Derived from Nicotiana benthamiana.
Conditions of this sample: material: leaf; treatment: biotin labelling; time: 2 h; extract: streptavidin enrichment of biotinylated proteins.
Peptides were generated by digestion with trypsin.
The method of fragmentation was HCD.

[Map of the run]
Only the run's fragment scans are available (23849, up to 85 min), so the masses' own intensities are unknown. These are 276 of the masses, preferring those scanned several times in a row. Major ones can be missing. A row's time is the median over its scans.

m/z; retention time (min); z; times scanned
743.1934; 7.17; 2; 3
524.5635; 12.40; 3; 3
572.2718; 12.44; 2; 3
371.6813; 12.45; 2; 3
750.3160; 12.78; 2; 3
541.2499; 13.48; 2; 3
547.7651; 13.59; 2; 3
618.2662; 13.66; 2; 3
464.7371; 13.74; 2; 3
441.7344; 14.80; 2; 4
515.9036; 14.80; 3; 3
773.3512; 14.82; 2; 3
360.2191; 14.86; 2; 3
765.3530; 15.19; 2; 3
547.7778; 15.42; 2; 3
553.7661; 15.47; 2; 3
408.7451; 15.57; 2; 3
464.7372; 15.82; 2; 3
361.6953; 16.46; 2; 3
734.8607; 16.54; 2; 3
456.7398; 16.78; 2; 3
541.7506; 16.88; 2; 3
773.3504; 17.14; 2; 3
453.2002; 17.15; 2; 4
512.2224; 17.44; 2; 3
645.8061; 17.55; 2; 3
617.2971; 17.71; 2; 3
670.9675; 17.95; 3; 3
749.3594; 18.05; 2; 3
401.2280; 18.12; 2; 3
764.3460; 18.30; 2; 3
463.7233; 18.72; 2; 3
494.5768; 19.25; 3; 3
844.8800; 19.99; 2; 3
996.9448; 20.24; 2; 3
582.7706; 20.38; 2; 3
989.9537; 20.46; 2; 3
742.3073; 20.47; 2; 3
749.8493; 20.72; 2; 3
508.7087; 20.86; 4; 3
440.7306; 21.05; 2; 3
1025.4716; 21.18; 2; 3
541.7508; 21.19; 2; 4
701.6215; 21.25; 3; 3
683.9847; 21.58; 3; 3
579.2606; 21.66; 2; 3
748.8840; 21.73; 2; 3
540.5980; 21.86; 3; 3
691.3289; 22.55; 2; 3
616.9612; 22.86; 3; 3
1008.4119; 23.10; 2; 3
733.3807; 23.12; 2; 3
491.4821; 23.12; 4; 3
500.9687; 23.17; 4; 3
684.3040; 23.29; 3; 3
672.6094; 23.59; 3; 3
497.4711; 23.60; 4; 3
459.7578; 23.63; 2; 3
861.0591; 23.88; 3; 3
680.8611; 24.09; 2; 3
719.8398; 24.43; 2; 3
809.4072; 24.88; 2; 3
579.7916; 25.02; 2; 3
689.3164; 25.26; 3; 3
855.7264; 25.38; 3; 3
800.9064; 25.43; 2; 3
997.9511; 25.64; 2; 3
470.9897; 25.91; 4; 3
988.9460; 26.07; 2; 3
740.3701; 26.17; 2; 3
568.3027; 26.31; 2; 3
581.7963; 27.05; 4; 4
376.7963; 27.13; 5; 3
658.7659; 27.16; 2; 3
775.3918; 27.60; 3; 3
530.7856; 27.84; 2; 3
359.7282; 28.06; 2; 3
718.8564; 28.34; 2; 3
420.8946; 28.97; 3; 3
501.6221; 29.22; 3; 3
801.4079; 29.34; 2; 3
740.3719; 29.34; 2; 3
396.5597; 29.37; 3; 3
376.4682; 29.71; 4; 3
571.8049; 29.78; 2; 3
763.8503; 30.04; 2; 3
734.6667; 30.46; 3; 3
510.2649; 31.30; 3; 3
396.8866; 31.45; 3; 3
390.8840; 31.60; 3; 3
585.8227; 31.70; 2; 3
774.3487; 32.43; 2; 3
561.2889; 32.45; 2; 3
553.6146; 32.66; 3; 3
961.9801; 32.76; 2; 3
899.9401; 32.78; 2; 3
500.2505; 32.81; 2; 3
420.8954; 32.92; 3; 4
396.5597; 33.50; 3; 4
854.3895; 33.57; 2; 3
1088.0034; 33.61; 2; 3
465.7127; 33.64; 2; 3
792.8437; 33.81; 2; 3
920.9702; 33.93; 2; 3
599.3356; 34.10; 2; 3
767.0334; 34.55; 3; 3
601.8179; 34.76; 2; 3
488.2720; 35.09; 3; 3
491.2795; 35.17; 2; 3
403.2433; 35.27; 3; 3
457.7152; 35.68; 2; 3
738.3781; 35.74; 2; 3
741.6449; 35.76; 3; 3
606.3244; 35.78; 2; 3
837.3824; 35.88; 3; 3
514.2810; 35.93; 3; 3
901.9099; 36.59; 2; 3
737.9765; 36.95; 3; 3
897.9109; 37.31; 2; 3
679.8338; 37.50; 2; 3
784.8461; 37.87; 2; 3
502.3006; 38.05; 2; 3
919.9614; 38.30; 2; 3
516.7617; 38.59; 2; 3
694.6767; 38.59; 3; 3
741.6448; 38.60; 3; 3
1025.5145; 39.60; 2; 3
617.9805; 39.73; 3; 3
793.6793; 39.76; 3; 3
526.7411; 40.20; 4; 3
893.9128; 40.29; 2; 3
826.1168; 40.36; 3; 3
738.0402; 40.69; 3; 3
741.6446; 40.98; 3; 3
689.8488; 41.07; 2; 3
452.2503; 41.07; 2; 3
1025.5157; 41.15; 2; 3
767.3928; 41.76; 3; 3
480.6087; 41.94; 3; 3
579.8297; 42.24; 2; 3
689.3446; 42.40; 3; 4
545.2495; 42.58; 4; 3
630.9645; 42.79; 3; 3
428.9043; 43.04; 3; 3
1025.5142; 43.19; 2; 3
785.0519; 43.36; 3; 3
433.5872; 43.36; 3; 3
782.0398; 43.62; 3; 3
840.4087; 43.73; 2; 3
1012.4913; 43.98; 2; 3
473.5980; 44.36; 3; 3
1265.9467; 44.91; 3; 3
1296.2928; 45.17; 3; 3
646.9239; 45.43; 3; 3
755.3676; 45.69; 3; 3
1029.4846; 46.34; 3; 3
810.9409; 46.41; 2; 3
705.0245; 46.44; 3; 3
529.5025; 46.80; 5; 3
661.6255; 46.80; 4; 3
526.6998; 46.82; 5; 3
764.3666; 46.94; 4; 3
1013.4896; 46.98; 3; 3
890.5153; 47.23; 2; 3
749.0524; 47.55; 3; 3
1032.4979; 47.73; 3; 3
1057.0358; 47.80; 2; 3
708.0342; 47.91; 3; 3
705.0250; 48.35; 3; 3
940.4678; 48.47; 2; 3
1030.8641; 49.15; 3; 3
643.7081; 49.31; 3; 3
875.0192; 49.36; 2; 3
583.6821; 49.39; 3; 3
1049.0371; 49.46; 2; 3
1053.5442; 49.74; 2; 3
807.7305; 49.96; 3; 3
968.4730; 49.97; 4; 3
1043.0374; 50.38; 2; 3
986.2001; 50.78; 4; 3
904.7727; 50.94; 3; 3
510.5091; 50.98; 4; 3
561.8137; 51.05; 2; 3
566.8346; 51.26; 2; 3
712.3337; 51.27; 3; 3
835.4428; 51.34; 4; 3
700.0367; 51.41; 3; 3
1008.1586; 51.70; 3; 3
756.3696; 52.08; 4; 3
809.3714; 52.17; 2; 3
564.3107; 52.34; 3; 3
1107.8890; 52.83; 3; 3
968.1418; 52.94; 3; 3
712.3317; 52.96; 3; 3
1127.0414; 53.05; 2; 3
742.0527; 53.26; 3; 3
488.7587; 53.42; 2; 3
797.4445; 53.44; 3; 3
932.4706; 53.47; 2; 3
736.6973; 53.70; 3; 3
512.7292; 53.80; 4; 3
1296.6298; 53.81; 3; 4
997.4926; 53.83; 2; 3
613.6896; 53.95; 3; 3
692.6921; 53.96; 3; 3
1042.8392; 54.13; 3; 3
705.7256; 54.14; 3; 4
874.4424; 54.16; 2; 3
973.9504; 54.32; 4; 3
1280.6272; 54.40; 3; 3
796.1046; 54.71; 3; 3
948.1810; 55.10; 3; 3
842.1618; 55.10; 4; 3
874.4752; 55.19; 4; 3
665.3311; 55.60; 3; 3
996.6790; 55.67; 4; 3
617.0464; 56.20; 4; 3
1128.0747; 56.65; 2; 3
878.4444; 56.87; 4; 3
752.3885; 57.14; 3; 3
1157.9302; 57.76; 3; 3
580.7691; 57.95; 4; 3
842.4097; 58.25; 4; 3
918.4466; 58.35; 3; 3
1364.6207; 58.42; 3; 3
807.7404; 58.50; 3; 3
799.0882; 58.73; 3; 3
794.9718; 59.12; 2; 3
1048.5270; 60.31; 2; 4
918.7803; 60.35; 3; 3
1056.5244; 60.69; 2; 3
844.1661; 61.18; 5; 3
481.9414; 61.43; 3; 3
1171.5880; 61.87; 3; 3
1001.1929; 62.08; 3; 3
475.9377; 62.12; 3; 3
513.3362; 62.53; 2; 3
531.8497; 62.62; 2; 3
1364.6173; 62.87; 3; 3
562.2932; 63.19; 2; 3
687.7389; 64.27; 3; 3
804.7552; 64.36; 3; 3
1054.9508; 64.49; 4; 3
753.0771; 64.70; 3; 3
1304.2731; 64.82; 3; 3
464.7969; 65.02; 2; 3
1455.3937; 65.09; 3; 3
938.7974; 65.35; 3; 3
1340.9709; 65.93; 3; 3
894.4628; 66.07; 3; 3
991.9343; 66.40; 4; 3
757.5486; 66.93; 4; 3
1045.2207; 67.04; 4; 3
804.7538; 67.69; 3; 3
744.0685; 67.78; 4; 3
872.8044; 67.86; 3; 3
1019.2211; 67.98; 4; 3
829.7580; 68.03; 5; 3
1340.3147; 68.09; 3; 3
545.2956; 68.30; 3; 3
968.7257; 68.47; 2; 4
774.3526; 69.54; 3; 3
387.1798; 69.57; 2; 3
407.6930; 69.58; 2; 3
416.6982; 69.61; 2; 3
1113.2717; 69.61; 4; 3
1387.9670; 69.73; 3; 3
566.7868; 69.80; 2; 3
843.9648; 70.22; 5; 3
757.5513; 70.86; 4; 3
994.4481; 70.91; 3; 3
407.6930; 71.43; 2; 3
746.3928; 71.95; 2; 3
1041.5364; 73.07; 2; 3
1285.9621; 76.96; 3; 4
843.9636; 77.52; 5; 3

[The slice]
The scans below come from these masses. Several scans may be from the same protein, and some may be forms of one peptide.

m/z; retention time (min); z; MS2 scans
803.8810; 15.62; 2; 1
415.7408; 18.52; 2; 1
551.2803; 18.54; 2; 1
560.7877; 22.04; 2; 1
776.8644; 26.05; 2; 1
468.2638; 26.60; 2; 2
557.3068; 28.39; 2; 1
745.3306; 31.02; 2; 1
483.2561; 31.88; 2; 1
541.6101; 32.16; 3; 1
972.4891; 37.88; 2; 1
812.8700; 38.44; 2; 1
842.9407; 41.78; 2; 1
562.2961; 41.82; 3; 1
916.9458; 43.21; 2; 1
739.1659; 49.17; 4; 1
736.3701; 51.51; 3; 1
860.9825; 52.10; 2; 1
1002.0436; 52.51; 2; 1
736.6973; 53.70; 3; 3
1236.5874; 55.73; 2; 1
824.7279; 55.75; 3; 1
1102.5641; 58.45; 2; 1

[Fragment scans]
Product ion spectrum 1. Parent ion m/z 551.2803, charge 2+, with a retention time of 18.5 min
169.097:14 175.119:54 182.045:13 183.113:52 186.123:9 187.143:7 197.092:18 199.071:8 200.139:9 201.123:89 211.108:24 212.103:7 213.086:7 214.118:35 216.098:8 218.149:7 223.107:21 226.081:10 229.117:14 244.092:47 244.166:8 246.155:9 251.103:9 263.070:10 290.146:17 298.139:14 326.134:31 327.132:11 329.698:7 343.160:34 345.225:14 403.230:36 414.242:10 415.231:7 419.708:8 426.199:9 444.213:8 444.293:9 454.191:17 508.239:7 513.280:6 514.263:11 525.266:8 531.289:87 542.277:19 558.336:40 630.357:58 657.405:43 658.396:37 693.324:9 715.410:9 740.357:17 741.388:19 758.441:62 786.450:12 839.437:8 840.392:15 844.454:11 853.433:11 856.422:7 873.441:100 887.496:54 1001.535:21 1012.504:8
Interpretation: EVDQVQLDR
Probability: 99%
Protein: Mitochondrial-processing peptidase subunit alpha-like (LOC104231851, A0A1U7X9T2, Nicotiana sylvestris)
Assignments: 175.119 -> y1; 290.146 -> y2; 403.230 -> y3; 531.289 -> y4; 630.357 -> y5; 873.441 -> y7; 229.117 -> b2; 513.280 -> y4-H2O; 514.263 -> y4-NH3; 741.388 -> y6-NH3; 856.422 -> y7-NH3; 211.108 -> b2-H2O; 326.134 -> b3-H2O; 454.191 -> b4-H2O; 201.123 -> a2; 542.277 -> precursor-H2O^2; 216.098 -> DQ-CO internal; 244.092 -> DQ internal; 343.160 -> VDQ internal

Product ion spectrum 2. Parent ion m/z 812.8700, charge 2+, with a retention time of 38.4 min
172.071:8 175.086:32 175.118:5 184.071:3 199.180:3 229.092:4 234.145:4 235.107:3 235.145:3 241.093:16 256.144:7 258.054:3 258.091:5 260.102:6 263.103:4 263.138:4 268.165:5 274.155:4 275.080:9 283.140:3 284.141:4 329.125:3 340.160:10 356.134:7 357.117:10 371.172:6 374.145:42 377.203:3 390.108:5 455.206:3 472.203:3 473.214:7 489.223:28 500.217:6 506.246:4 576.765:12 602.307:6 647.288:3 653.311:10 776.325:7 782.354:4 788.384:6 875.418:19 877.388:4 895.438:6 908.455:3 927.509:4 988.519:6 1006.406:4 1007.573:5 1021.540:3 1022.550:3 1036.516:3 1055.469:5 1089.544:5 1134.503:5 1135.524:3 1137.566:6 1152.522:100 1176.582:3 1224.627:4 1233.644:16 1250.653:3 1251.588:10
Interpretation: FDEGSTISWIPC[Carbamidomethyl]GR
Probability: 90%
Protein: Phosphoribulokinase (LOC107761746, A0A1S3X711, Nicotiana tabacum)
Assignments: 175.118 -> y1; 489.223 -> y4; 602.307 -> y5; 788.384 -> y6; 875.418 -> y7; 1089.544 -> y9; 1176.582 -> y10; 263.103 -> b2; 235.107 -> a2

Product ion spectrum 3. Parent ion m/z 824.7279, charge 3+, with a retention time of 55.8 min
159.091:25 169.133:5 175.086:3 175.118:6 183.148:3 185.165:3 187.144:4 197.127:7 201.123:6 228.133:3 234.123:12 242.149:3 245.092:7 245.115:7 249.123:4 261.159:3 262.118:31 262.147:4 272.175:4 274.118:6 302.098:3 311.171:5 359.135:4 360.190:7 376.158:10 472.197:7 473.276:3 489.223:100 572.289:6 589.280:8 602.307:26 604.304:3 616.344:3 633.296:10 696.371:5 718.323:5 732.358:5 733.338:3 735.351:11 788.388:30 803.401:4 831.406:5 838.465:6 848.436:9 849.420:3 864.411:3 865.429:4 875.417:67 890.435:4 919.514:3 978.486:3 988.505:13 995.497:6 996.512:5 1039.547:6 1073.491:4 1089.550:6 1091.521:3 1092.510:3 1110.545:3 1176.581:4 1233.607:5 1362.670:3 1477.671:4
Relative to scan 2, this peptide measures about 847.44 Da heavier. Shared peaks include scan 2's y1, y4, y5, y6, y7, y9 and y10.
Interpretation: NFNPVYLFDEGSTISWIPC[Carbamidomethyl]GR
Probability: 99%
Protein: Phosphoribulokinase (LOC107761746, A0A1S3X711, Nicotiana tabacum)
Assignments: 175.118 -> y1; 489.223 -> y4; 245.115 -> y4^2; 602.307 -> y5; 788.388 -> y6; 875.417 -> y7; 988.505 -> y8; 1089.550 -> y9; 1176.581 -> y10; 1233.607 -> y11; 1477.671 -> y13; 262.118 -> b2; 376.158 -> b3; 572.289 -> b5; 735.351 -> b6; 848.436 -> b7; 995.497 -> b8; 472.197 -> y4-NH3; 245.092 -> b2-NH3; 359.135 -> b3-NH3; 718.323 -> b6-NH3; 831.406 -> b7-NH3; 1092.510 -> b9-H2O; 234.123 -> a2; 169.133 -> PV-CO internal; 197.127 -> PV internal; 201.123 -> IS internal; 261.159 -> LF internal; 274.118 -> SW internal; 302.098 -> DEG internal; 311.171 -> NPV internal; 360.190 -> PVY internal; 473.276 -> PVYL internal; 159.091 -> immonium W

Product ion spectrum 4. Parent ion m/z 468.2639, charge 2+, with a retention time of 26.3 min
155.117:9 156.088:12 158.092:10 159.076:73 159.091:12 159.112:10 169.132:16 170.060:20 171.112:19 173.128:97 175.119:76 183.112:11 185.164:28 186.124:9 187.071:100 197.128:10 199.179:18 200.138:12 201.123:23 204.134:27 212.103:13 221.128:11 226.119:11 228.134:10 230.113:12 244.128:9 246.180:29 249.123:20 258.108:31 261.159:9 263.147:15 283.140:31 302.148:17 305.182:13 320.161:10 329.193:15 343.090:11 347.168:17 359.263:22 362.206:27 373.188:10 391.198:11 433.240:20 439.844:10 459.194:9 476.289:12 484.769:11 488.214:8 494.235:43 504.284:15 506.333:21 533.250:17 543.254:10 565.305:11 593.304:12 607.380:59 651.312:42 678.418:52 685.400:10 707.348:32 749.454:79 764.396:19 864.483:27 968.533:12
Interpretation: ADAATFLVK
Probability: 99%
Protein: a variant or close relative of Rubisco accumulation factor 2, chloroplastic-like (LOC104216542, A0A1U7VEY2, Nicotiana sylvestris)
Assignments: 246.180 -> y2; 359.263 -> y3; 506.333 -> y4; 607.380 -> y5; 678.418 -> y6; 749.454 -> y7; 864.483 -> y8; 187.071 -> b2; 258.108 -> b3; 159.076 -> a2; 230.113 -> a3; 226.119 -> AAT-H2O internal; 244.128 -> AAT internal; 302.148 -> ATF-H2O internal; 320.161 -> ATF internal; 362.206 -> TFL internal; 391.198 -> AATF internal

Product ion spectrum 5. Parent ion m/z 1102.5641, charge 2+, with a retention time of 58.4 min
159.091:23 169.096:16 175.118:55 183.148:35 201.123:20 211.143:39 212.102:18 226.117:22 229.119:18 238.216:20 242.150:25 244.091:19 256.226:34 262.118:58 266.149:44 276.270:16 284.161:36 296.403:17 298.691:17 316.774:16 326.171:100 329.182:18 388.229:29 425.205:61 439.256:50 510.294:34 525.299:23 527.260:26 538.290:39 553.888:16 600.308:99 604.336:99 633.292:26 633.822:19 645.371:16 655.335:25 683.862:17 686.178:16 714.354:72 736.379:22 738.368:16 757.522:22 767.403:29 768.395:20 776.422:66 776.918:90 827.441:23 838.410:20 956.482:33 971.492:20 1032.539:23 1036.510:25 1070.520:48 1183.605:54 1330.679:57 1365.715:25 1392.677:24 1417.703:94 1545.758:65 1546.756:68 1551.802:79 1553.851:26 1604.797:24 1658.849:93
Interpretation: FNPSVIQSFLNELNPDNVR selected as M+1
Probability: 99%
Protein: Zinc-metallopeptidase, peroxisomal (LOC104244490, A0A1U7Y262, Nicotiana sylvestris)
Assignments: 175.118 -> y1; 388.229 -> y3; 600.308 -> y5; 714.354 -> y6; 827.441 -> y7; 956.482 -> y8; 1070.520 -> y9; 1183.605 -> y10; 1330.679 -> y11; 1417.703 -> y12; 1545.758 -> y13; 1658.849 -> y14; 971.492 -> y17^2; 262.118 -> b2; 527.260 -> b5-H2O; 768.395 -> b7-H2O; 266.149 -> PSV-H2O internal; 284.161 -> PSV internal; 329.182 -> IQS internal; 525.299 -> PSVIQ internal; 1546.756 -> y13 isotope

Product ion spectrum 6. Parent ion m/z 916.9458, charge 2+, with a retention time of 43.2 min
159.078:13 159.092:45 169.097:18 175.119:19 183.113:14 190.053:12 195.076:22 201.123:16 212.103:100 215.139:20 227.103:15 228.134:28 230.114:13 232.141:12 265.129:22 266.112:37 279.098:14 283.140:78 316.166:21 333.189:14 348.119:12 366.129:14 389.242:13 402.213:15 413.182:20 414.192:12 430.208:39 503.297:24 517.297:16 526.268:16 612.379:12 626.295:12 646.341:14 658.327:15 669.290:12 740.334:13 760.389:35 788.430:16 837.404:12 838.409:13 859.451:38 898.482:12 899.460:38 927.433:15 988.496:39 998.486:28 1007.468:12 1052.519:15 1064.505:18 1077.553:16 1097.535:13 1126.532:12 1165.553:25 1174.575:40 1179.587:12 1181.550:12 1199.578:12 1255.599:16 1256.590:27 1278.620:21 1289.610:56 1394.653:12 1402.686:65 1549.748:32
Interpretation: NPAFLDWEVNEQLEK selected as M+1
Probability: 99%
Protein: Mitochondrial-processing peptidase subunit alpha-like (LOC104231851, A0A1U7X9T2, Nicotiana sylvestris)
Assignments: 389.242 -> y3; 517.297 -> y4; 646.341 -> y5; 760.389 -> y6; 859.451 -> y7; 988.496 -> y8; 1174.575 -> y9; 1289.610 -> y10; 1402.686 -> y11; 1549.748 -> y12; 212.103 -> b2; 283.140 -> b3; 430.208 -> b4; 658.327 -> b6; 195.076 -> b2-NH3; 265.129 -> b3-H2O; 266.112 -> b3-NH3; 413.182 -> b4-NH3; 526.268 -> b5-NH3; 402.213 -> a4; 169.097 -> PA internal; 316.166 -> PAF internal; 159.092 -> immonium W

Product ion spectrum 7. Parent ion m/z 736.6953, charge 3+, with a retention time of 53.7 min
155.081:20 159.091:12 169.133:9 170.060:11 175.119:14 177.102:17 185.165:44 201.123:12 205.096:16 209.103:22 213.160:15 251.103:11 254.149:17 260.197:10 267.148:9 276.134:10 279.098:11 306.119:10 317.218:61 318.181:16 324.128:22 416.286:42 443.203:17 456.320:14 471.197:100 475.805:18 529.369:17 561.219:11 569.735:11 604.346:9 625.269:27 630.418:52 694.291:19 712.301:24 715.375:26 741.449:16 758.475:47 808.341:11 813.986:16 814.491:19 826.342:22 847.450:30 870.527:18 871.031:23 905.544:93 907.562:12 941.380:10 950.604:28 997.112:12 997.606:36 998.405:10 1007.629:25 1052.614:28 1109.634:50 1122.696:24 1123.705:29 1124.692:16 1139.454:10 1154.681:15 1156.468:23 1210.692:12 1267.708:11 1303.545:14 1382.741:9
Interpretation: HADFPGSNN[Deamidated]GTGFFQTIVGLK
Probability: 99%
Protein: Phosphoribulokinase (LOC107761746, A0A1S3X711, Nicotiana tabacum)
Assignments: 260.197 -> y2; 317.218 -> y3; 416.286 -> y4; 529.369 -> y5; 630.418 -> y6; 758.475 -> y7; 905.544 -> y8; 1052.614 -> y9; 1109.634 -> y10; 1210.692 -> y11; 1267.708 -> y12; 1382.741 -> y13; 209.103 -> b2; 324.128 -> b3; 471.197 -> b4; 625.269 -> b6; 712.301 -> b7; 826.342 -> b8; 941.380 -> b9; 998.405 -> b10; 1156.468 -> b12; 1303.545 -> b13; 741.449 -> y7-NH3; 306.119 -> b3-H2O; 694.291 -> b7-H2O; 808.341 -> b8-H2O; 1139.454 -> b12-NH3; 569.735 -> b12-H2O^2; 443.203 -> a4; 155.081 -> PG internal; 177.102 -> GF-CO internal; 185.165 -> IV-CO internal; 205.096 -> GF internal; 213.160 -> IV internal; 276.134 -> FQ internal

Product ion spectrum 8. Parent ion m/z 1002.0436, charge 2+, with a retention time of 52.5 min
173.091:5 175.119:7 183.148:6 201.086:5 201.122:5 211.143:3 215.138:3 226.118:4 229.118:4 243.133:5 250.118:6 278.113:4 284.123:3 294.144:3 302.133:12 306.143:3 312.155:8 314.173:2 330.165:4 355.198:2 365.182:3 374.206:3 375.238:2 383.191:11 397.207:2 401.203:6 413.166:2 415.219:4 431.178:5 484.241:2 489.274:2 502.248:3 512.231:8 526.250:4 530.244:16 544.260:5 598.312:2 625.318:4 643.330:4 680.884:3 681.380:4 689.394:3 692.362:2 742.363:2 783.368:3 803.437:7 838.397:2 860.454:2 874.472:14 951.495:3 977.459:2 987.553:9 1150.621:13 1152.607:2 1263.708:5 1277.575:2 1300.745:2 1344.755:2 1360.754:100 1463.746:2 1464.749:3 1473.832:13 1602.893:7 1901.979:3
Interpretation: EVTAELPIYLANSLNSLR
Probability: 99%
Protein: threonine synthase (LOC104233411, A0A1U7X2P5, Nicotiana sylvestris)
Assignments: 175.119 -> y1; 375.238 -> y3; 489.274 -> y4; 689.394 -> y6; 803.437 -> y7; 874.472 -> y8; 987.553 -> y9; 1150.621 -> y10; 1263.708 -> y11; 1360.754 -> y12; 680.884 -> y12^2; 1473.832 -> y13; 1602.893 -> y14; 229.118 -> b2; 330.165 -> b3; 401.203 -> b4; 530.244 -> b5; 643.330 -> b6; 312.155 -> b3-H2O; 383.191 -> b4-H2O; 512.231 -> b5-H2O; 625.318 -> b6-H2O; 201.122 -> a2; 502.248 -> a5; 173.091 -> TA internal; 183.148 -> LP-CO internal; 201.086 -> AE internal; 211.143 -> LP internal; 215.138 -> EL-CO internal; 243.133 -> EL internal; 284.123 -> TAE-H2O internal; 302.133 -> TAE internal; 314.173 -> AEL internal; 374.206 -> PIY internal; 415.219 -> TAEL internal; 681.380 -> y12^2 isotope

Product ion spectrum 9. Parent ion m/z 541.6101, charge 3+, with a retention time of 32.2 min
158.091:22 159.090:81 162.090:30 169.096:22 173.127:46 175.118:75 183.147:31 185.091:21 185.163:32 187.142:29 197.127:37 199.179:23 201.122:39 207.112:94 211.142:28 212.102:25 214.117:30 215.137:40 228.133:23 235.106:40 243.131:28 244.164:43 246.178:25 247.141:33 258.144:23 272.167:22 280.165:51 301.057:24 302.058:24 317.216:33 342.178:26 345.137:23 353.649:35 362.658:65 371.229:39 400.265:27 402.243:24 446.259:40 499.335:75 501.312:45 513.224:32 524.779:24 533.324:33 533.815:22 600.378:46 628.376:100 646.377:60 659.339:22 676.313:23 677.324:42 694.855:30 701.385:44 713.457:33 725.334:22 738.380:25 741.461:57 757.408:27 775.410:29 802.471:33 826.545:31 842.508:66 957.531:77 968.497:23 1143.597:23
Interpretation: FSTGSWDTLEVRPK
Probability: 99%
Protein: Zinc-metallopeptidase, peroxisomal (LOC104244490, A0A1U7Y262, Nicotiana sylvestris)
Assignments: 244.164 -> y2; 400.265 -> y3; 499.335 -> y4; 628.376 -> y5; 741.461 -> y6; 371.229 -> y6^2; 842.508 -> y7; 957.531 -> y8; 1143.597 -> y9; 694.855 -> y12^2; 738.380 -> y13^2; 235.106 -> b2; 207.112 -> a2; 159.090 -> immonium W

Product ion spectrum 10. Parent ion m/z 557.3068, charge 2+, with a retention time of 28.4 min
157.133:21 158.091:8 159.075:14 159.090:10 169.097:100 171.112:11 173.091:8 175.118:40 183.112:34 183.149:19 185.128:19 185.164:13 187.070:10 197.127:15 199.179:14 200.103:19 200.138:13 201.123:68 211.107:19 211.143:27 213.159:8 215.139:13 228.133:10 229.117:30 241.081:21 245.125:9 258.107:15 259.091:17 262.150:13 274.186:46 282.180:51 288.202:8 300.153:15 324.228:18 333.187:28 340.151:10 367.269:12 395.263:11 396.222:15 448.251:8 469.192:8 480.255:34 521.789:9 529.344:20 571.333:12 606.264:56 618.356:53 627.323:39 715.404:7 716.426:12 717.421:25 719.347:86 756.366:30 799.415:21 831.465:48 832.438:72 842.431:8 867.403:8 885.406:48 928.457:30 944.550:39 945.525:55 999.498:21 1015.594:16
Interpretation: APLIIGC[Carbamidomethyl]DVR
Probability: 99%
Protein: Alpha-galactosidase (LOC104232642, A0A1U7XCL5, Nicotiana sylvestris)
Assignments: 175.118 -> y1; 274.186 -> y2; 606.264 -> y5; 719.347 -> y6; 832.438 -> y7; 521.789 -> y9^2; 169.097 -> b2; 282.180 -> b3; 395.263 -> b4; 158.091 -> y1-NH3; 367.269 -> a4; 324.228 -> PLI internal

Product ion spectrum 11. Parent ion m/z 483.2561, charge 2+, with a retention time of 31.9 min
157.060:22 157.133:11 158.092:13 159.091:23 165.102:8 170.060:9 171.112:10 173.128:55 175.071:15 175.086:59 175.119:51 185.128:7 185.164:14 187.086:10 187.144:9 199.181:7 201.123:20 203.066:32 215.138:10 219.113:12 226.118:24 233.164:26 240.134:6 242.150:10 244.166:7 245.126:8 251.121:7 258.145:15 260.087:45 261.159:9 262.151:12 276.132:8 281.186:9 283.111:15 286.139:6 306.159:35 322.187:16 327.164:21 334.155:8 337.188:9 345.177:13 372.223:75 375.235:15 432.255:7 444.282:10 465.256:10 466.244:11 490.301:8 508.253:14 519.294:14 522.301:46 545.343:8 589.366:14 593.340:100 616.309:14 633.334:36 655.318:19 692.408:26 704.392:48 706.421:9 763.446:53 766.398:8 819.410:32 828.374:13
Interpretation: SDGLAFLSR
Probability: 99%
Protein: Probable VAMP-like protein At1g33475 (LOC104231348, A0A1U7X829, Nicotiana sylvestris)
Assignments: 175.119 -> y1; 262.151 -> y2; 375.235 -> y3; 522.301 -> y4; 593.340 -> y5; 706.421 -> y6; 763.446 -> y7; 203.066 -> b2; 260.087 -> b3; 158.092 -> y1-NH3; 245.126 -> y2-NH3; 175.071 -> a2; 242.150 -> GLA internal; 286.139 -> DGL internal

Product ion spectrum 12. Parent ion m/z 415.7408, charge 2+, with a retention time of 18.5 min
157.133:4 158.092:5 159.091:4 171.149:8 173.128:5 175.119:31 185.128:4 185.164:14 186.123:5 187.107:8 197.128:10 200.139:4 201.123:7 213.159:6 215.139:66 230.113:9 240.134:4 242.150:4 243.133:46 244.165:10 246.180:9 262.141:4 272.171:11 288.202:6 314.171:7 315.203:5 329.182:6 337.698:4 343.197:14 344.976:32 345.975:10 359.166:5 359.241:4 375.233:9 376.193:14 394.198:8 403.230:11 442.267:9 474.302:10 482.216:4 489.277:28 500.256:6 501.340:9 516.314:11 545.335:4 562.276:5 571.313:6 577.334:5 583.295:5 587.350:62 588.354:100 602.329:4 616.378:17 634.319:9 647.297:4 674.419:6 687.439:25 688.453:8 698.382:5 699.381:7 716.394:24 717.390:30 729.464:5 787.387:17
Interpretation: LEVLSNR
Probability: 99%
Protein: Rubisco accumulation factor 2, chloroplastic-like (LOC104216542, A0A1U7VEY2, Nicotiana sylvestris)
Assignments: 175.119 -> y1; 376.193 -> y3; 489.277 -> y4; 717.390 -> y6; 243.133 -> b2; 158.092 -> y1-NH3; 359.166 -> y3-NH3; 571.313 -> y5-NH3; 699.381 -> y6-H2O; 215.139 -> a2; 173.128 -> LS-CO internal; 185.164 -> VL-CO internal; 201.123 -> LS internal; 213.159 -> VL internal
Likely interfering peptide: AAVSAALVK (2+), giving 242.150 -> b3; 246.180 -> y2; 329.182 -> b4; 501.340 -> y5; 687.439 -> y7

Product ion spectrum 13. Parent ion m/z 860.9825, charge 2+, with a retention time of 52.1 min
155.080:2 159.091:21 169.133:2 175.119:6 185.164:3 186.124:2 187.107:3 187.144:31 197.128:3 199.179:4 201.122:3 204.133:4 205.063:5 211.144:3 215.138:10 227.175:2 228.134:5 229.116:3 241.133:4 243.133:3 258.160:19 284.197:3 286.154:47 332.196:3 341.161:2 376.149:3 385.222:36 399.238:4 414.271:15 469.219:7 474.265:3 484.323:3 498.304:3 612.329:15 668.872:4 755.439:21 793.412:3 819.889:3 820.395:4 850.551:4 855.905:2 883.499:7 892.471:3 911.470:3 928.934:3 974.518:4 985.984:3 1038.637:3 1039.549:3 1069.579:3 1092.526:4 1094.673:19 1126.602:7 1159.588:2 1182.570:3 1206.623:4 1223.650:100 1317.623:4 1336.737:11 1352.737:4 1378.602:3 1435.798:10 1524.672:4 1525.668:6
Interpretation: WVVLPGWQPIAGLER
Probability: 99%
Protein: Rubisco accumulation factor 2, chloroplastic-like (LOC104216542, A0A1U7VEY2, Nicotiana sylvestris)
Assignments: 175.119 -> y1; 474.265 -> y4; 755.439 -> y7; 883.499 -> y8; 1069.579 -> y9; 1126.602 -> y10; 1223.650 -> y11; 612.329 -> y11^2; 1336.737 -> y12; 668.872 -> y12^2; 1435.798 -> y13; 286.154 -> b2; 385.222 -> b3; 498.304 -> b4; 399.238 -> y3-H2O; 1206.623 -> y11-NH3; 258.160 -> a2; 155.080 -> PG internal; 211.144 -> LP internal; 215.138 -> LE-CO internal; 243.133 -> LE internal; 341.161 -> PGW internal; 469.219 -> PGWQ internal; 159.091 -> immonium W

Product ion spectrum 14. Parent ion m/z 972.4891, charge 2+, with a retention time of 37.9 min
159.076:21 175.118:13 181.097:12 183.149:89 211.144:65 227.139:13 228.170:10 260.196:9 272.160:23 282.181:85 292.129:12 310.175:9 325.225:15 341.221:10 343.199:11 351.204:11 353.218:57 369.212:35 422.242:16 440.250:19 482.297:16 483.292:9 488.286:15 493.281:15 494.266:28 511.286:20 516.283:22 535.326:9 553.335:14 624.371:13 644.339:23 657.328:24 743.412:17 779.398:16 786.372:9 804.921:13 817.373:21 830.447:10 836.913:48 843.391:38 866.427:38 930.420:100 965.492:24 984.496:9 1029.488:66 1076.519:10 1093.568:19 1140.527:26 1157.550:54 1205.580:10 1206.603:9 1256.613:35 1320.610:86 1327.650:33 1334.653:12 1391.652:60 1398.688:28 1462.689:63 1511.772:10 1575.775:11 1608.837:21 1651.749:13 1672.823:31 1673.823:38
Interpretation: SALPIAAYQVSGEYSM[Oxidation]IK
Probability: 99%
Protein: Delta-aminolevulinic acid dehydratase (LOC104235927, A0A1U7X7J1, Nicotiana sylvestris)
Assignments: 260.196 -> y2; 494.266 -> y4; 657.328 -> y5; 786.372 -> y6; 843.391 -> y7; 930.420 -> y8; 1029.488 -> y9; 1157.550 -> y10; 1320.610 -> y11; 1391.652 -> y12; 1462.689 -> y13; 1575.775 -> y14; 1672.823 -> y15; 836.913 -> y15^2; 159.076 -> b2; 272.160 -> b3; 369.212 -> b4; 482.297 -> b5; 553.335 -> b6; 624.371 -> b7; 779.398 -> y7-CH4SO; 866.427 -> y8-CH4SO; 965.492 -> y9-CH4SO; 1140.527 -> y10-NH3; 1256.613 -> y11-CH4SO; 1327.650 -> y12-CH4SO; 1398.688 -> y13-CH4SO; 1511.772 -> y14-CH4SO; 804.921 -> y15-CH4SO^2; 351.204 -> b4-H2O; 535.326 -> b6-H2O; 341.221 -> a4; 183.149 -> LP-CO internal; 211.144 -> LP internal; 282.181 -> ALP internal; 292.129 -> YQ internal; 353.218 -> PIAA internal; 516.283 -> PIAAY internal; 644.339 -> PIAAYQ internal; 1673.823 -> y15 isotope

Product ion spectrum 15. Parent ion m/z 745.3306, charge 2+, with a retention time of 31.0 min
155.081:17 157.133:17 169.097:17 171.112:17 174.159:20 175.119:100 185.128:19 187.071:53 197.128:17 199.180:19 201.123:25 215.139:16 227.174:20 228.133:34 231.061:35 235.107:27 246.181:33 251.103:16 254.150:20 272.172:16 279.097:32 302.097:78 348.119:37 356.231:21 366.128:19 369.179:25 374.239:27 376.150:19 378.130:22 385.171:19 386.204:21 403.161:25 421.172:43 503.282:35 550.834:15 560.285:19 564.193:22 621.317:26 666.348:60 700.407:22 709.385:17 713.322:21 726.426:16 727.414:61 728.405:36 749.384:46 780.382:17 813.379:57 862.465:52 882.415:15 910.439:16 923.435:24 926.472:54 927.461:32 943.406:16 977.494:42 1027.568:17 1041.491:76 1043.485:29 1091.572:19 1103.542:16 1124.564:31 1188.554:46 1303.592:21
Interpretation: AN[Deamidated]DFDLM[Oxidation]YEQVK
Probability: 95%
Protein: Phosphoribulokinase (LOC107761746, A0A1S3X711, Nicotiana tabacum)
Assignments: 246.181 -> y2; 374.239 -> y3; 503.282 -> y4; 666.348 -> y5; 813.379 -> y6; 926.472 -> y7; 1041.491 -> y8; 1188.554 -> y9; 1303.592 -> y10; 187.071 -> b2; 302.097 -> b3; 564.193 -> b5; 356.231 -> y3-H2O; 749.384 -> y6-CH4SO; 862.465 -> y7-CH4SO; 977.494 -> y8-CH4SO; 1124.564 -> y9-CH4SO; 376.150 -> DLM[Oxidation] internal; 378.130 -> N[Deamidated]DF internal; 403.161 -> YEQ-H2O internal; 421.172 -> YEQ internal

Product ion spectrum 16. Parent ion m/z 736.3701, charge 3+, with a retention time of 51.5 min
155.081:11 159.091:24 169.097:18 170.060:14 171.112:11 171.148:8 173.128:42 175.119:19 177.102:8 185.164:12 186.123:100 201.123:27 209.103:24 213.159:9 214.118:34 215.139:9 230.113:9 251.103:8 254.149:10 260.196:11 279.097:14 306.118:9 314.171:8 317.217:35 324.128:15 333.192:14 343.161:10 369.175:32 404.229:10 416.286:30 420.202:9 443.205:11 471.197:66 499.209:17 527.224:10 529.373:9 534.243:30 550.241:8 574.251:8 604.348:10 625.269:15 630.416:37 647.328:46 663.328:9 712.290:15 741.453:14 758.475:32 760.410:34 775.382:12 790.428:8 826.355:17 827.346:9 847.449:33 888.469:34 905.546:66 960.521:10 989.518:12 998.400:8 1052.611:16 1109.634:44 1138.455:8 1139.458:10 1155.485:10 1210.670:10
Compared with scan 7, the neutral mass is about 0.98 Da lighter. Recurring here: scan 7's y4, y5, y6, y7, y8, y9, y10 and y11. Shifted by that mass: scan 7's b12 to 1155.485.
Interpretation: HADFPGSNNGTGFFQTIVGLK
Probability: 99%
Protein: Phosphoribulokinase (LOC107761746, A0A1S3X711, Nicotiana tabacum)
Assignments: 260.196 -> y2; 317.217 -> y3; 416.286 -> y4; 529.373 -> y5; 630.416 -> y6; 758.475 -> y7; 905.546 -> y8; 1052.611 -> y9; 1109.634 -> y10; 1210.670 -> y11; 209.103 -> b2; 324.128 -> b3; 471.197 -> b4; 625.269 -> b6; 499.209 -> b10^2; 1155.485 -> b12; 741.453 -> y7-NH3; 306.118 -> b3-H2O; 550.241 -> b5-H2O; 1138.455 -> b12-NH3; 443.205 -> a4; 1139.458 -> b12-NH3 isotope

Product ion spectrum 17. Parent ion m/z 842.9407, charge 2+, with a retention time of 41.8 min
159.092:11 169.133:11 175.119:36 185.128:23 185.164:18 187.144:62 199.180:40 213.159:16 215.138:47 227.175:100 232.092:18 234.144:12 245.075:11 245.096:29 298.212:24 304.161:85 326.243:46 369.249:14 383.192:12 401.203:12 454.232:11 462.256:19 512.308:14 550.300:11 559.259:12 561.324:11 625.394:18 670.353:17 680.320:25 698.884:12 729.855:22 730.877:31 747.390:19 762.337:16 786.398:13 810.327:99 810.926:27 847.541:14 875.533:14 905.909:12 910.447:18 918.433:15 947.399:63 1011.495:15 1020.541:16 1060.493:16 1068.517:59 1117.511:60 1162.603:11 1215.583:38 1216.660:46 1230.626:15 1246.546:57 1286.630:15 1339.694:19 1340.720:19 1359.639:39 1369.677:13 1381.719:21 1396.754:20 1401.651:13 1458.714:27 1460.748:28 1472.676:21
Interpretation: ILVIEGLHPMYDER
Probability: 65%
Other contenders: ILVIEGLHPM[Oxidation]FDER 30%
Protein: Phosphoribulokinase (LOC107761746, A0A1S3X711, Nicotiana tabacum), if the peptide is right
Assignments (first sequence): 175.119 -> y1; 304.161 -> y2; 947.399 -> y7; 1060.493 -> y8; 1117.511 -> y9; 559.259 -> y9^2; 1246.546 -> y10; 1359.639 -> y11; 680.320 -> y11^2; 1458.714 -> y12; 729.855 -> y12^2; 786.398 -> y13^2; 227.175 -> b2; 326.243 -> b3; 625.394 -> b6; 875.533 -> b8; 1381.719 -> b12; 199.180 -> a2; 847.541 -> a8; 185.164 -> LV-CO internal; 213.159 -> LV internal; 245.075 -> DE internal

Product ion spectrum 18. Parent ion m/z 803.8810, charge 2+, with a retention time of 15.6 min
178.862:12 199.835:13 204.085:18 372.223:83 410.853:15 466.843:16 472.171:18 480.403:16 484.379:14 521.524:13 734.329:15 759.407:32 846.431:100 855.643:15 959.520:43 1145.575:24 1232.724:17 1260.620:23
Interpretation: ASSTDDAISASTQPQK
Probability: 90%
Protein: threonine synthase (LOC104233411, A0A1U7X2P5, Nicotiana sylvestris)
Assignments: 372.223 -> y3; 759.407 -> y7; 846.431 -> y8; 959.520 -> y9; 1145.575 -> y11; 1260.620 -> y12

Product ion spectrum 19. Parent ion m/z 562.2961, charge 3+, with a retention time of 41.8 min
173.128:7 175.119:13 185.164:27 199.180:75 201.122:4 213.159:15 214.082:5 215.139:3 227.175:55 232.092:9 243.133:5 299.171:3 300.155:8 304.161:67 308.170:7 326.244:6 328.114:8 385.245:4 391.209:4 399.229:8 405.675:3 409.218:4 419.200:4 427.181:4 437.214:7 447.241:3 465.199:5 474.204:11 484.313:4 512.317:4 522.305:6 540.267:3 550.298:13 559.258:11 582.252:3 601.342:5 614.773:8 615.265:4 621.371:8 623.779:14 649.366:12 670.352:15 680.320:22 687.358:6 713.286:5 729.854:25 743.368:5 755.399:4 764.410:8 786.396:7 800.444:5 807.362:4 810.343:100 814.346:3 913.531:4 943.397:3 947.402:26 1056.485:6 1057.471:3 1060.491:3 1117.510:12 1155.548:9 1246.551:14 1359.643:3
Interpretation: ILVIEGLHPMYDER
Probability: 95%
Protein: Phosphoribulokinase (LOC107761746, A0A1S3X711, Nicotiana tabacum)
Assignments: 175.119 -> y1; 304.161 -> y2; 582.252 -> y4; 713.286 -> y5; 810.343 -> y6; 405.675 -> y6^2; 947.402 -> y7; 474.204 -> y7^2; 1060.491 -> y8; 1117.510 -> y9; 559.258 -> y9^2; 1246.551 -> y10; 623.779 -> y10^2; 1359.643 -> y11; 680.320 -> y11^2; 729.854 -> y12^2; 786.396 -> y13^2; 227.175 -> b2; 326.244 -> b3; 465.199 -> y7-H2O^2; 614.773 -> y10-H2O^2; 615.265 -> y10-NH3^2; 199.180 -> a2; 185.164 -> LV-CO internal; 213.159 -> LV internal; 215.139 -> IE-CO internal; 243.133 -> IE internal; 300.155 -> IEG internal; 308.170 -> GLH internal; 437.214 -> EGLH internal

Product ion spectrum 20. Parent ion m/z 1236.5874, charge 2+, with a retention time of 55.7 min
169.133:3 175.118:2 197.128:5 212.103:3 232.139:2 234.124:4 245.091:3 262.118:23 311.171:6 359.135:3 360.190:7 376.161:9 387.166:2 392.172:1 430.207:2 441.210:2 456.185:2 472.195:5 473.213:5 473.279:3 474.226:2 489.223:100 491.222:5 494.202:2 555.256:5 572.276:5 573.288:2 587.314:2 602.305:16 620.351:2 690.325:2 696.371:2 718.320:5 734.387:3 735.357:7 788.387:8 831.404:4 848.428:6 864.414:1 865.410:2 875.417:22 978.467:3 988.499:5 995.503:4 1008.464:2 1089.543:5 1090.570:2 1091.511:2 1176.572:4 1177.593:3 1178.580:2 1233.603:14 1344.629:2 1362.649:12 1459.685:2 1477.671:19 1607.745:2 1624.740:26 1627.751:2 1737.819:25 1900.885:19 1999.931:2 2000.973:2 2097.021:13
Same neutral mass as scan 3, at another charge and at about the same time. Shared peaks include that scan's y5, y6, y7, y8, y9, y10, y11 and y13.
Interpretation: NFNPVYLFDEGSTISWIPC[Carbamidomethyl]GR
Probability: 99%
Protein: Phosphoribulokinase (LOC107761746, A0A1S3X711, Nicotiana tabacum)
Assignments: 175.118 -> y1; 232.139 -> y2; 392.172 -> y3; 489.223 -> y4; 602.305 -> y5; 788.387 -> y6; 875.417 -> y7; 988.499 -> y8; 1089.543 -> y9; 1176.572 -> y10; 1233.603 -> y11; 1362.649 -> y12; 1477.671 -> y13; 1624.740 -> y14; 1737.819 -> y15; 1900.885 -> y16; 2097.021 -> y18; 262.118 -> b2; 376.161 -> b3; 473.213 -> b4; 572.276 -> b5; 848.428 -> b7; 995.503 -> b8; 472.195 -> y4-NH3; 1344.629 -> y12-H2O; 245.091 -> b2-NH3; 359.135 -> b3-NH3; 456.185 -> b4-NH3; 555.256 -> b5-NH3; 718.320 -> b6-NH3; 831.404 -> b7-NH3; 978.467 -> b8-NH3; 234.124 -> a2; 169.133 -> PV-CO internal; 197.128 -> PV internal; 212.103 -> NP internal; 311.171 -> NPV internal; 360.190 -> PVY internal

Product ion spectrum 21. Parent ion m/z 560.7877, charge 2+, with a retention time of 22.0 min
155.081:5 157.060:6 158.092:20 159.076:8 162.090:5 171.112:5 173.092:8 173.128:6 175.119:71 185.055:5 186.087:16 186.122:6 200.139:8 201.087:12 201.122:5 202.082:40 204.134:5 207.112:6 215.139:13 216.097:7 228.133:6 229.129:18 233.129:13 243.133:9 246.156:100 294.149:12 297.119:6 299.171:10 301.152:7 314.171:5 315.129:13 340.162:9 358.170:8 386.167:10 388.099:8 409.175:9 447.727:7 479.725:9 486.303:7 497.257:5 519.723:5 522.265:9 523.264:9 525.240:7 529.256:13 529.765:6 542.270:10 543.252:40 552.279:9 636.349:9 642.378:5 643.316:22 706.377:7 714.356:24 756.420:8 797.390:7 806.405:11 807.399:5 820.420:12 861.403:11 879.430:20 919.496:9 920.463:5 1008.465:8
Interpretation: SNVNALIDM[Oxidation]K
Probability: 90%
Protein: Zinc-metallopeptidase, peroxisomal (LOC104244490, A0A1U7Y262, Nicotiana sylvestris)
Assignments: 294.149 -> y2; 409.175 -> y3; 522.265 -> y4; 706.377 -> y6; 820.420 -> y7; 919.496 -> y8; 202.082 -> b2; 301.152 -> b3; 642.378 -> y6-CH4SO; 756.420 -> y7-CH4SO; 185.055 -> b2-NH3; 552.279 -> precursor-NH3^2

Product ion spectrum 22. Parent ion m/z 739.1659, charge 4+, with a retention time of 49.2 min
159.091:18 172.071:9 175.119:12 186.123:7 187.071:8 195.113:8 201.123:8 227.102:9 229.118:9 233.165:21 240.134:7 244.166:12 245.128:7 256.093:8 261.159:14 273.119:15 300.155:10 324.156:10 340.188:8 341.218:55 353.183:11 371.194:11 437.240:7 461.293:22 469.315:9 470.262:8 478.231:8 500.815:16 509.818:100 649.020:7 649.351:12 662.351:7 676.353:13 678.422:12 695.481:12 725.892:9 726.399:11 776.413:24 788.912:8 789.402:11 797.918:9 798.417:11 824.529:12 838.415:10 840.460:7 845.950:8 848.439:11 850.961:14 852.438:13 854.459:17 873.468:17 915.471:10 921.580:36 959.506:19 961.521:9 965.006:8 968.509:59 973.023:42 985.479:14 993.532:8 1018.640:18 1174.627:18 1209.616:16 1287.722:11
Interpretation: EGIAVEKPIYNHVSGLLDPPELIKPPK
Probability: 99%
Protein: Phosphoribulokinase (LOC107761746, A0A1S3X711, Nicotiana tabacum)
Assignments: 244.166 -> y2; 341.218 -> y3; 469.315 -> y4; 695.481 -> y6; 824.529 -> y7; 921.580 -> y8; 461.293 -> y8^2; 1018.640 -> y9; 509.818 -> y9^2; 187.071 -> b2; 300.155 -> b3; 371.194 -> b4; 470.262 -> b5; 676.353 -> b12^2; 725.892 -> b13^2; 797.918 -> b15^2; 854.459 -> b16^2; 968.509 -> b18^2; 500.815 -> y9-H2O^2; 353.183 -> b4-H2O; 788.912 -> b15-H2O^2; 789.402 -> b15-NH3^2; 845.950 -> b16-NH3^2; 959.506 -> b18-H2O^2; 195.113 -> PP internal; 201.123 -> VE-CO internal; 227.102 -> PE internal; 229.118 -> VE internal; 324.156 -> PPE internal; 340.188 -> PEL internal; 437.240 -> PPEL internal; 678.422 -> PPELIK internal; 726.399 -> b13^2 isotope; 798.417 -> b15^2 isotope
Likely interfering peptide: NGTPFWNLLTVTPIKDDTGK (3+), giving 172.071 -> b2; 273.119 -> b3; 776.413 -> y7; 873.468 -> y8; 1174.627 -> y11; 1287.722 -> y12

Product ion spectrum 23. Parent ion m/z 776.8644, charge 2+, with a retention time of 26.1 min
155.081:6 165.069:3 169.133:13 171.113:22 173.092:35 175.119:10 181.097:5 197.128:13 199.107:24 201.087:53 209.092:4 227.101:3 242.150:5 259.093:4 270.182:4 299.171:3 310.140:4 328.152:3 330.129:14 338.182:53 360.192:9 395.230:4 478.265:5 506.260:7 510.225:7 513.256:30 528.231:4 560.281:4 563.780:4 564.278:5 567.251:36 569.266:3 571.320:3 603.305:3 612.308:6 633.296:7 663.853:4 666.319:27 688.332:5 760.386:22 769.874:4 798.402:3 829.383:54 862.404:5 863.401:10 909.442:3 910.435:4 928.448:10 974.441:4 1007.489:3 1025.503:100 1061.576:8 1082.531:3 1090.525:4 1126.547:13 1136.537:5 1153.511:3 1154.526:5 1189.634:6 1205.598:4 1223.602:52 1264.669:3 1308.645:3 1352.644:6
Interpretation: AEEPTPVYVGGDYR
Probability: 99%
Protein: Mitochondrial-processing peptidase subunit alpha-like (LOC104231851, A0A1U7X9T2, Nicotiana sylvestris)
Assignments: 175.119 -> y1; 338.182 -> y2; 510.225 -> y4; 567.251 -> y5; 666.319 -> y6; 829.383 -> y7; 928.448 -> y8; 1025.503 -> y9; 513.256 -> y9^2; 1126.547 -> y10; 563.780 -> y10^2; 1223.602 -> y11; 612.308 -> y11^2; 1352.644 -> y12; 201.087 -> b2; 330.129 -> b3; 528.231 -> b5; 910.435 -> y8-H2O; 1007.489 -> y9-H2O; 1205.598 -> y11-H2O; 603.305 -> y11-H2O^2; 173.092 -> a2; 169.133 -> PV-CO internal; 171.113 -> PT-CO internal; 181.097 -> PT-H2O internal; 197.128 -> PV internal; 199.107 -> PT internal; 209.092 -> EP-H2O internal; 227.101 -> EP internal; 259.093 -> EE internal; 310.140 -> EPT-H2O internal; 328.152 -> EPT internal; 360.192 -> PVY internal; 395.230 -> PTPV internal; 564.278 -> y10^2 isotope

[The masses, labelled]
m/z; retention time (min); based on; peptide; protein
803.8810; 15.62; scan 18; ASSTDDAISASTQPQK; threonine synthase (A0A1U7X2P5)
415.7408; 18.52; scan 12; LEVLSNR; Rubisco accumulation factor 2, chloroplastic-like (A0A1U7VEY2)
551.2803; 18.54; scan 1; EVDQVQLDR; Mitochondrial-processing peptidase subunit alpha-like (A0A1U7X9T2)
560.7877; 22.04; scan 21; SNVNALIDM[Oxidation]K; Zinc-metallopeptidase, peroxisomal (A0A1U7Y262)
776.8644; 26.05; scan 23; AEEPTPVYVGGDYR; Mitochondrial-processing peptidase subunit alpha-like (A0A1U7X9T2)
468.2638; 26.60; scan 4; ADAATFLVK; a variant or close relative of Rubisco accumulation factor 2, chloroplastic-like (A0A1U7VEY2)
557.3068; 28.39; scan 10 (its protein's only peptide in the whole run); APLIIGC[Carbamidomethyl]DVR; Alpha-galactosidase (A0A1U7XCL5) (rests on one peptide)
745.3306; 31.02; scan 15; AN[Deamidated]DFDLM[Oxidation]YEQVK; Phosphoribulokinase (A0A1S3X711)
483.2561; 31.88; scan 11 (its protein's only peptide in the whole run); SDGLAFLSR; Probable VAMP-like protein At1g33475 (A0A1U7X829) (rests on one peptide)
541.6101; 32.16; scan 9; FSTGSWDTLEVRPK; Zinc-metallopeptidase, peroxisomal (A0A1U7Y262)
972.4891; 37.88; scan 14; SALPIAAYQVSGEYSM[Oxidation]IK; Delta-aminolevulinic acid dehydratase (A0A1U7X7J1)
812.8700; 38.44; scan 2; FDEGSTISWIPC[Carbamidomethyl]GR; Phosphoribulokinase (A0A1S3X711)
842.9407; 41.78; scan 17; ILVIEGLHPMYDER (uncertain); Phosphoribulokinase (A0A1S3X711), if the peptide is right
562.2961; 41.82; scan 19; ILVIEGLHPMYDER; Phosphoribulokinase (A0A1S3X711)
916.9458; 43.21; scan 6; NPAFLDWEVNEQLEK selected as M+1; Mitochondrial-processing peptidase subunit alpha-like (A0A1U7X9T2)
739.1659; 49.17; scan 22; EGIAVEKPIYNHVSGLLDPPELIKPPK; Phosphoribulokinase (A0A1S3X711)
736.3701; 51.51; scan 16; HADFPGSNNGTGFFQTIVGLK; Phosphoribulokinase (A0A1S3X711)
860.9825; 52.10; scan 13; WVVLPGWQPIAGLER; Rubisco accumulation factor 2, chloroplastic-like (A0A1U7VEY2)
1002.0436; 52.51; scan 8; EVTAELPIYLANSLNSLR; threonine synthase (A0A1U7X2P5)
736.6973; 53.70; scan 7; HADFPGSNN[Deamidated]GTGFFQTIVGLK; Phosphoribulokinase (A0A1S3X711)
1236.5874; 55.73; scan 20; NFNPVYLFDEGSTISWIPC[Carbamidomethyl]GR; Phosphoribulokinase (A0A1S3X711)
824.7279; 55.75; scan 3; NFNPVYLFDEGSTISWIPC[Carbamidomethyl]GR; Phosphoribulokinase (A0A1S3X711)
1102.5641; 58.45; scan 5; FNPSVIQSFLNELNPDNVR selected as M+1; Zinc-metallopeptidase, peroxisomal (A0A1U7Y262)

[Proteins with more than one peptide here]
- Scans 1, 6 and 23: 3 peptides of Mitochondrial-processing peptidase subunit alpha-like (LOC104231851, A0A1U7X9T2, Nicotiana sylvestris). These scans cover residues 180-194, 284-297 and 409-417 of its 504 residues.
- Scans 2, 3, 7, 15, 16, 19, 20 and 22: 6 peptides of Phosphoribulokinase (LOC107761746, A0A1S3X711, Nicotiana tabacum). These scans cover residues 134-145, 149-189, 281-301 and 364-384 of its 406 residues. Scan 17 may belong here too.
- Scans 4, 12 and 13: 3 peptides of Rubisco accumulation factor 2, chloroplastic-like (LOC104216542, A0A1U7VEY2, Nicotiana sylvestris) or of its close relatives.
- Scans 5, 9 and 21: 3 peptides of Zinc-metallopeptidase, peroxisomal (LOC104244490, A0A1U7Y262, Nicotiana sylvestris). These scans cover residues 178-191, 419-437 and 848-857 of its 971 residues.
- Scans 8 and 18: 2 peptides of threonine synthase (LOC104233411, A0A1U7X2P5, Nicotiana sylvestris). These scans cover residues 41-56 and 289-306 of its 525 residues.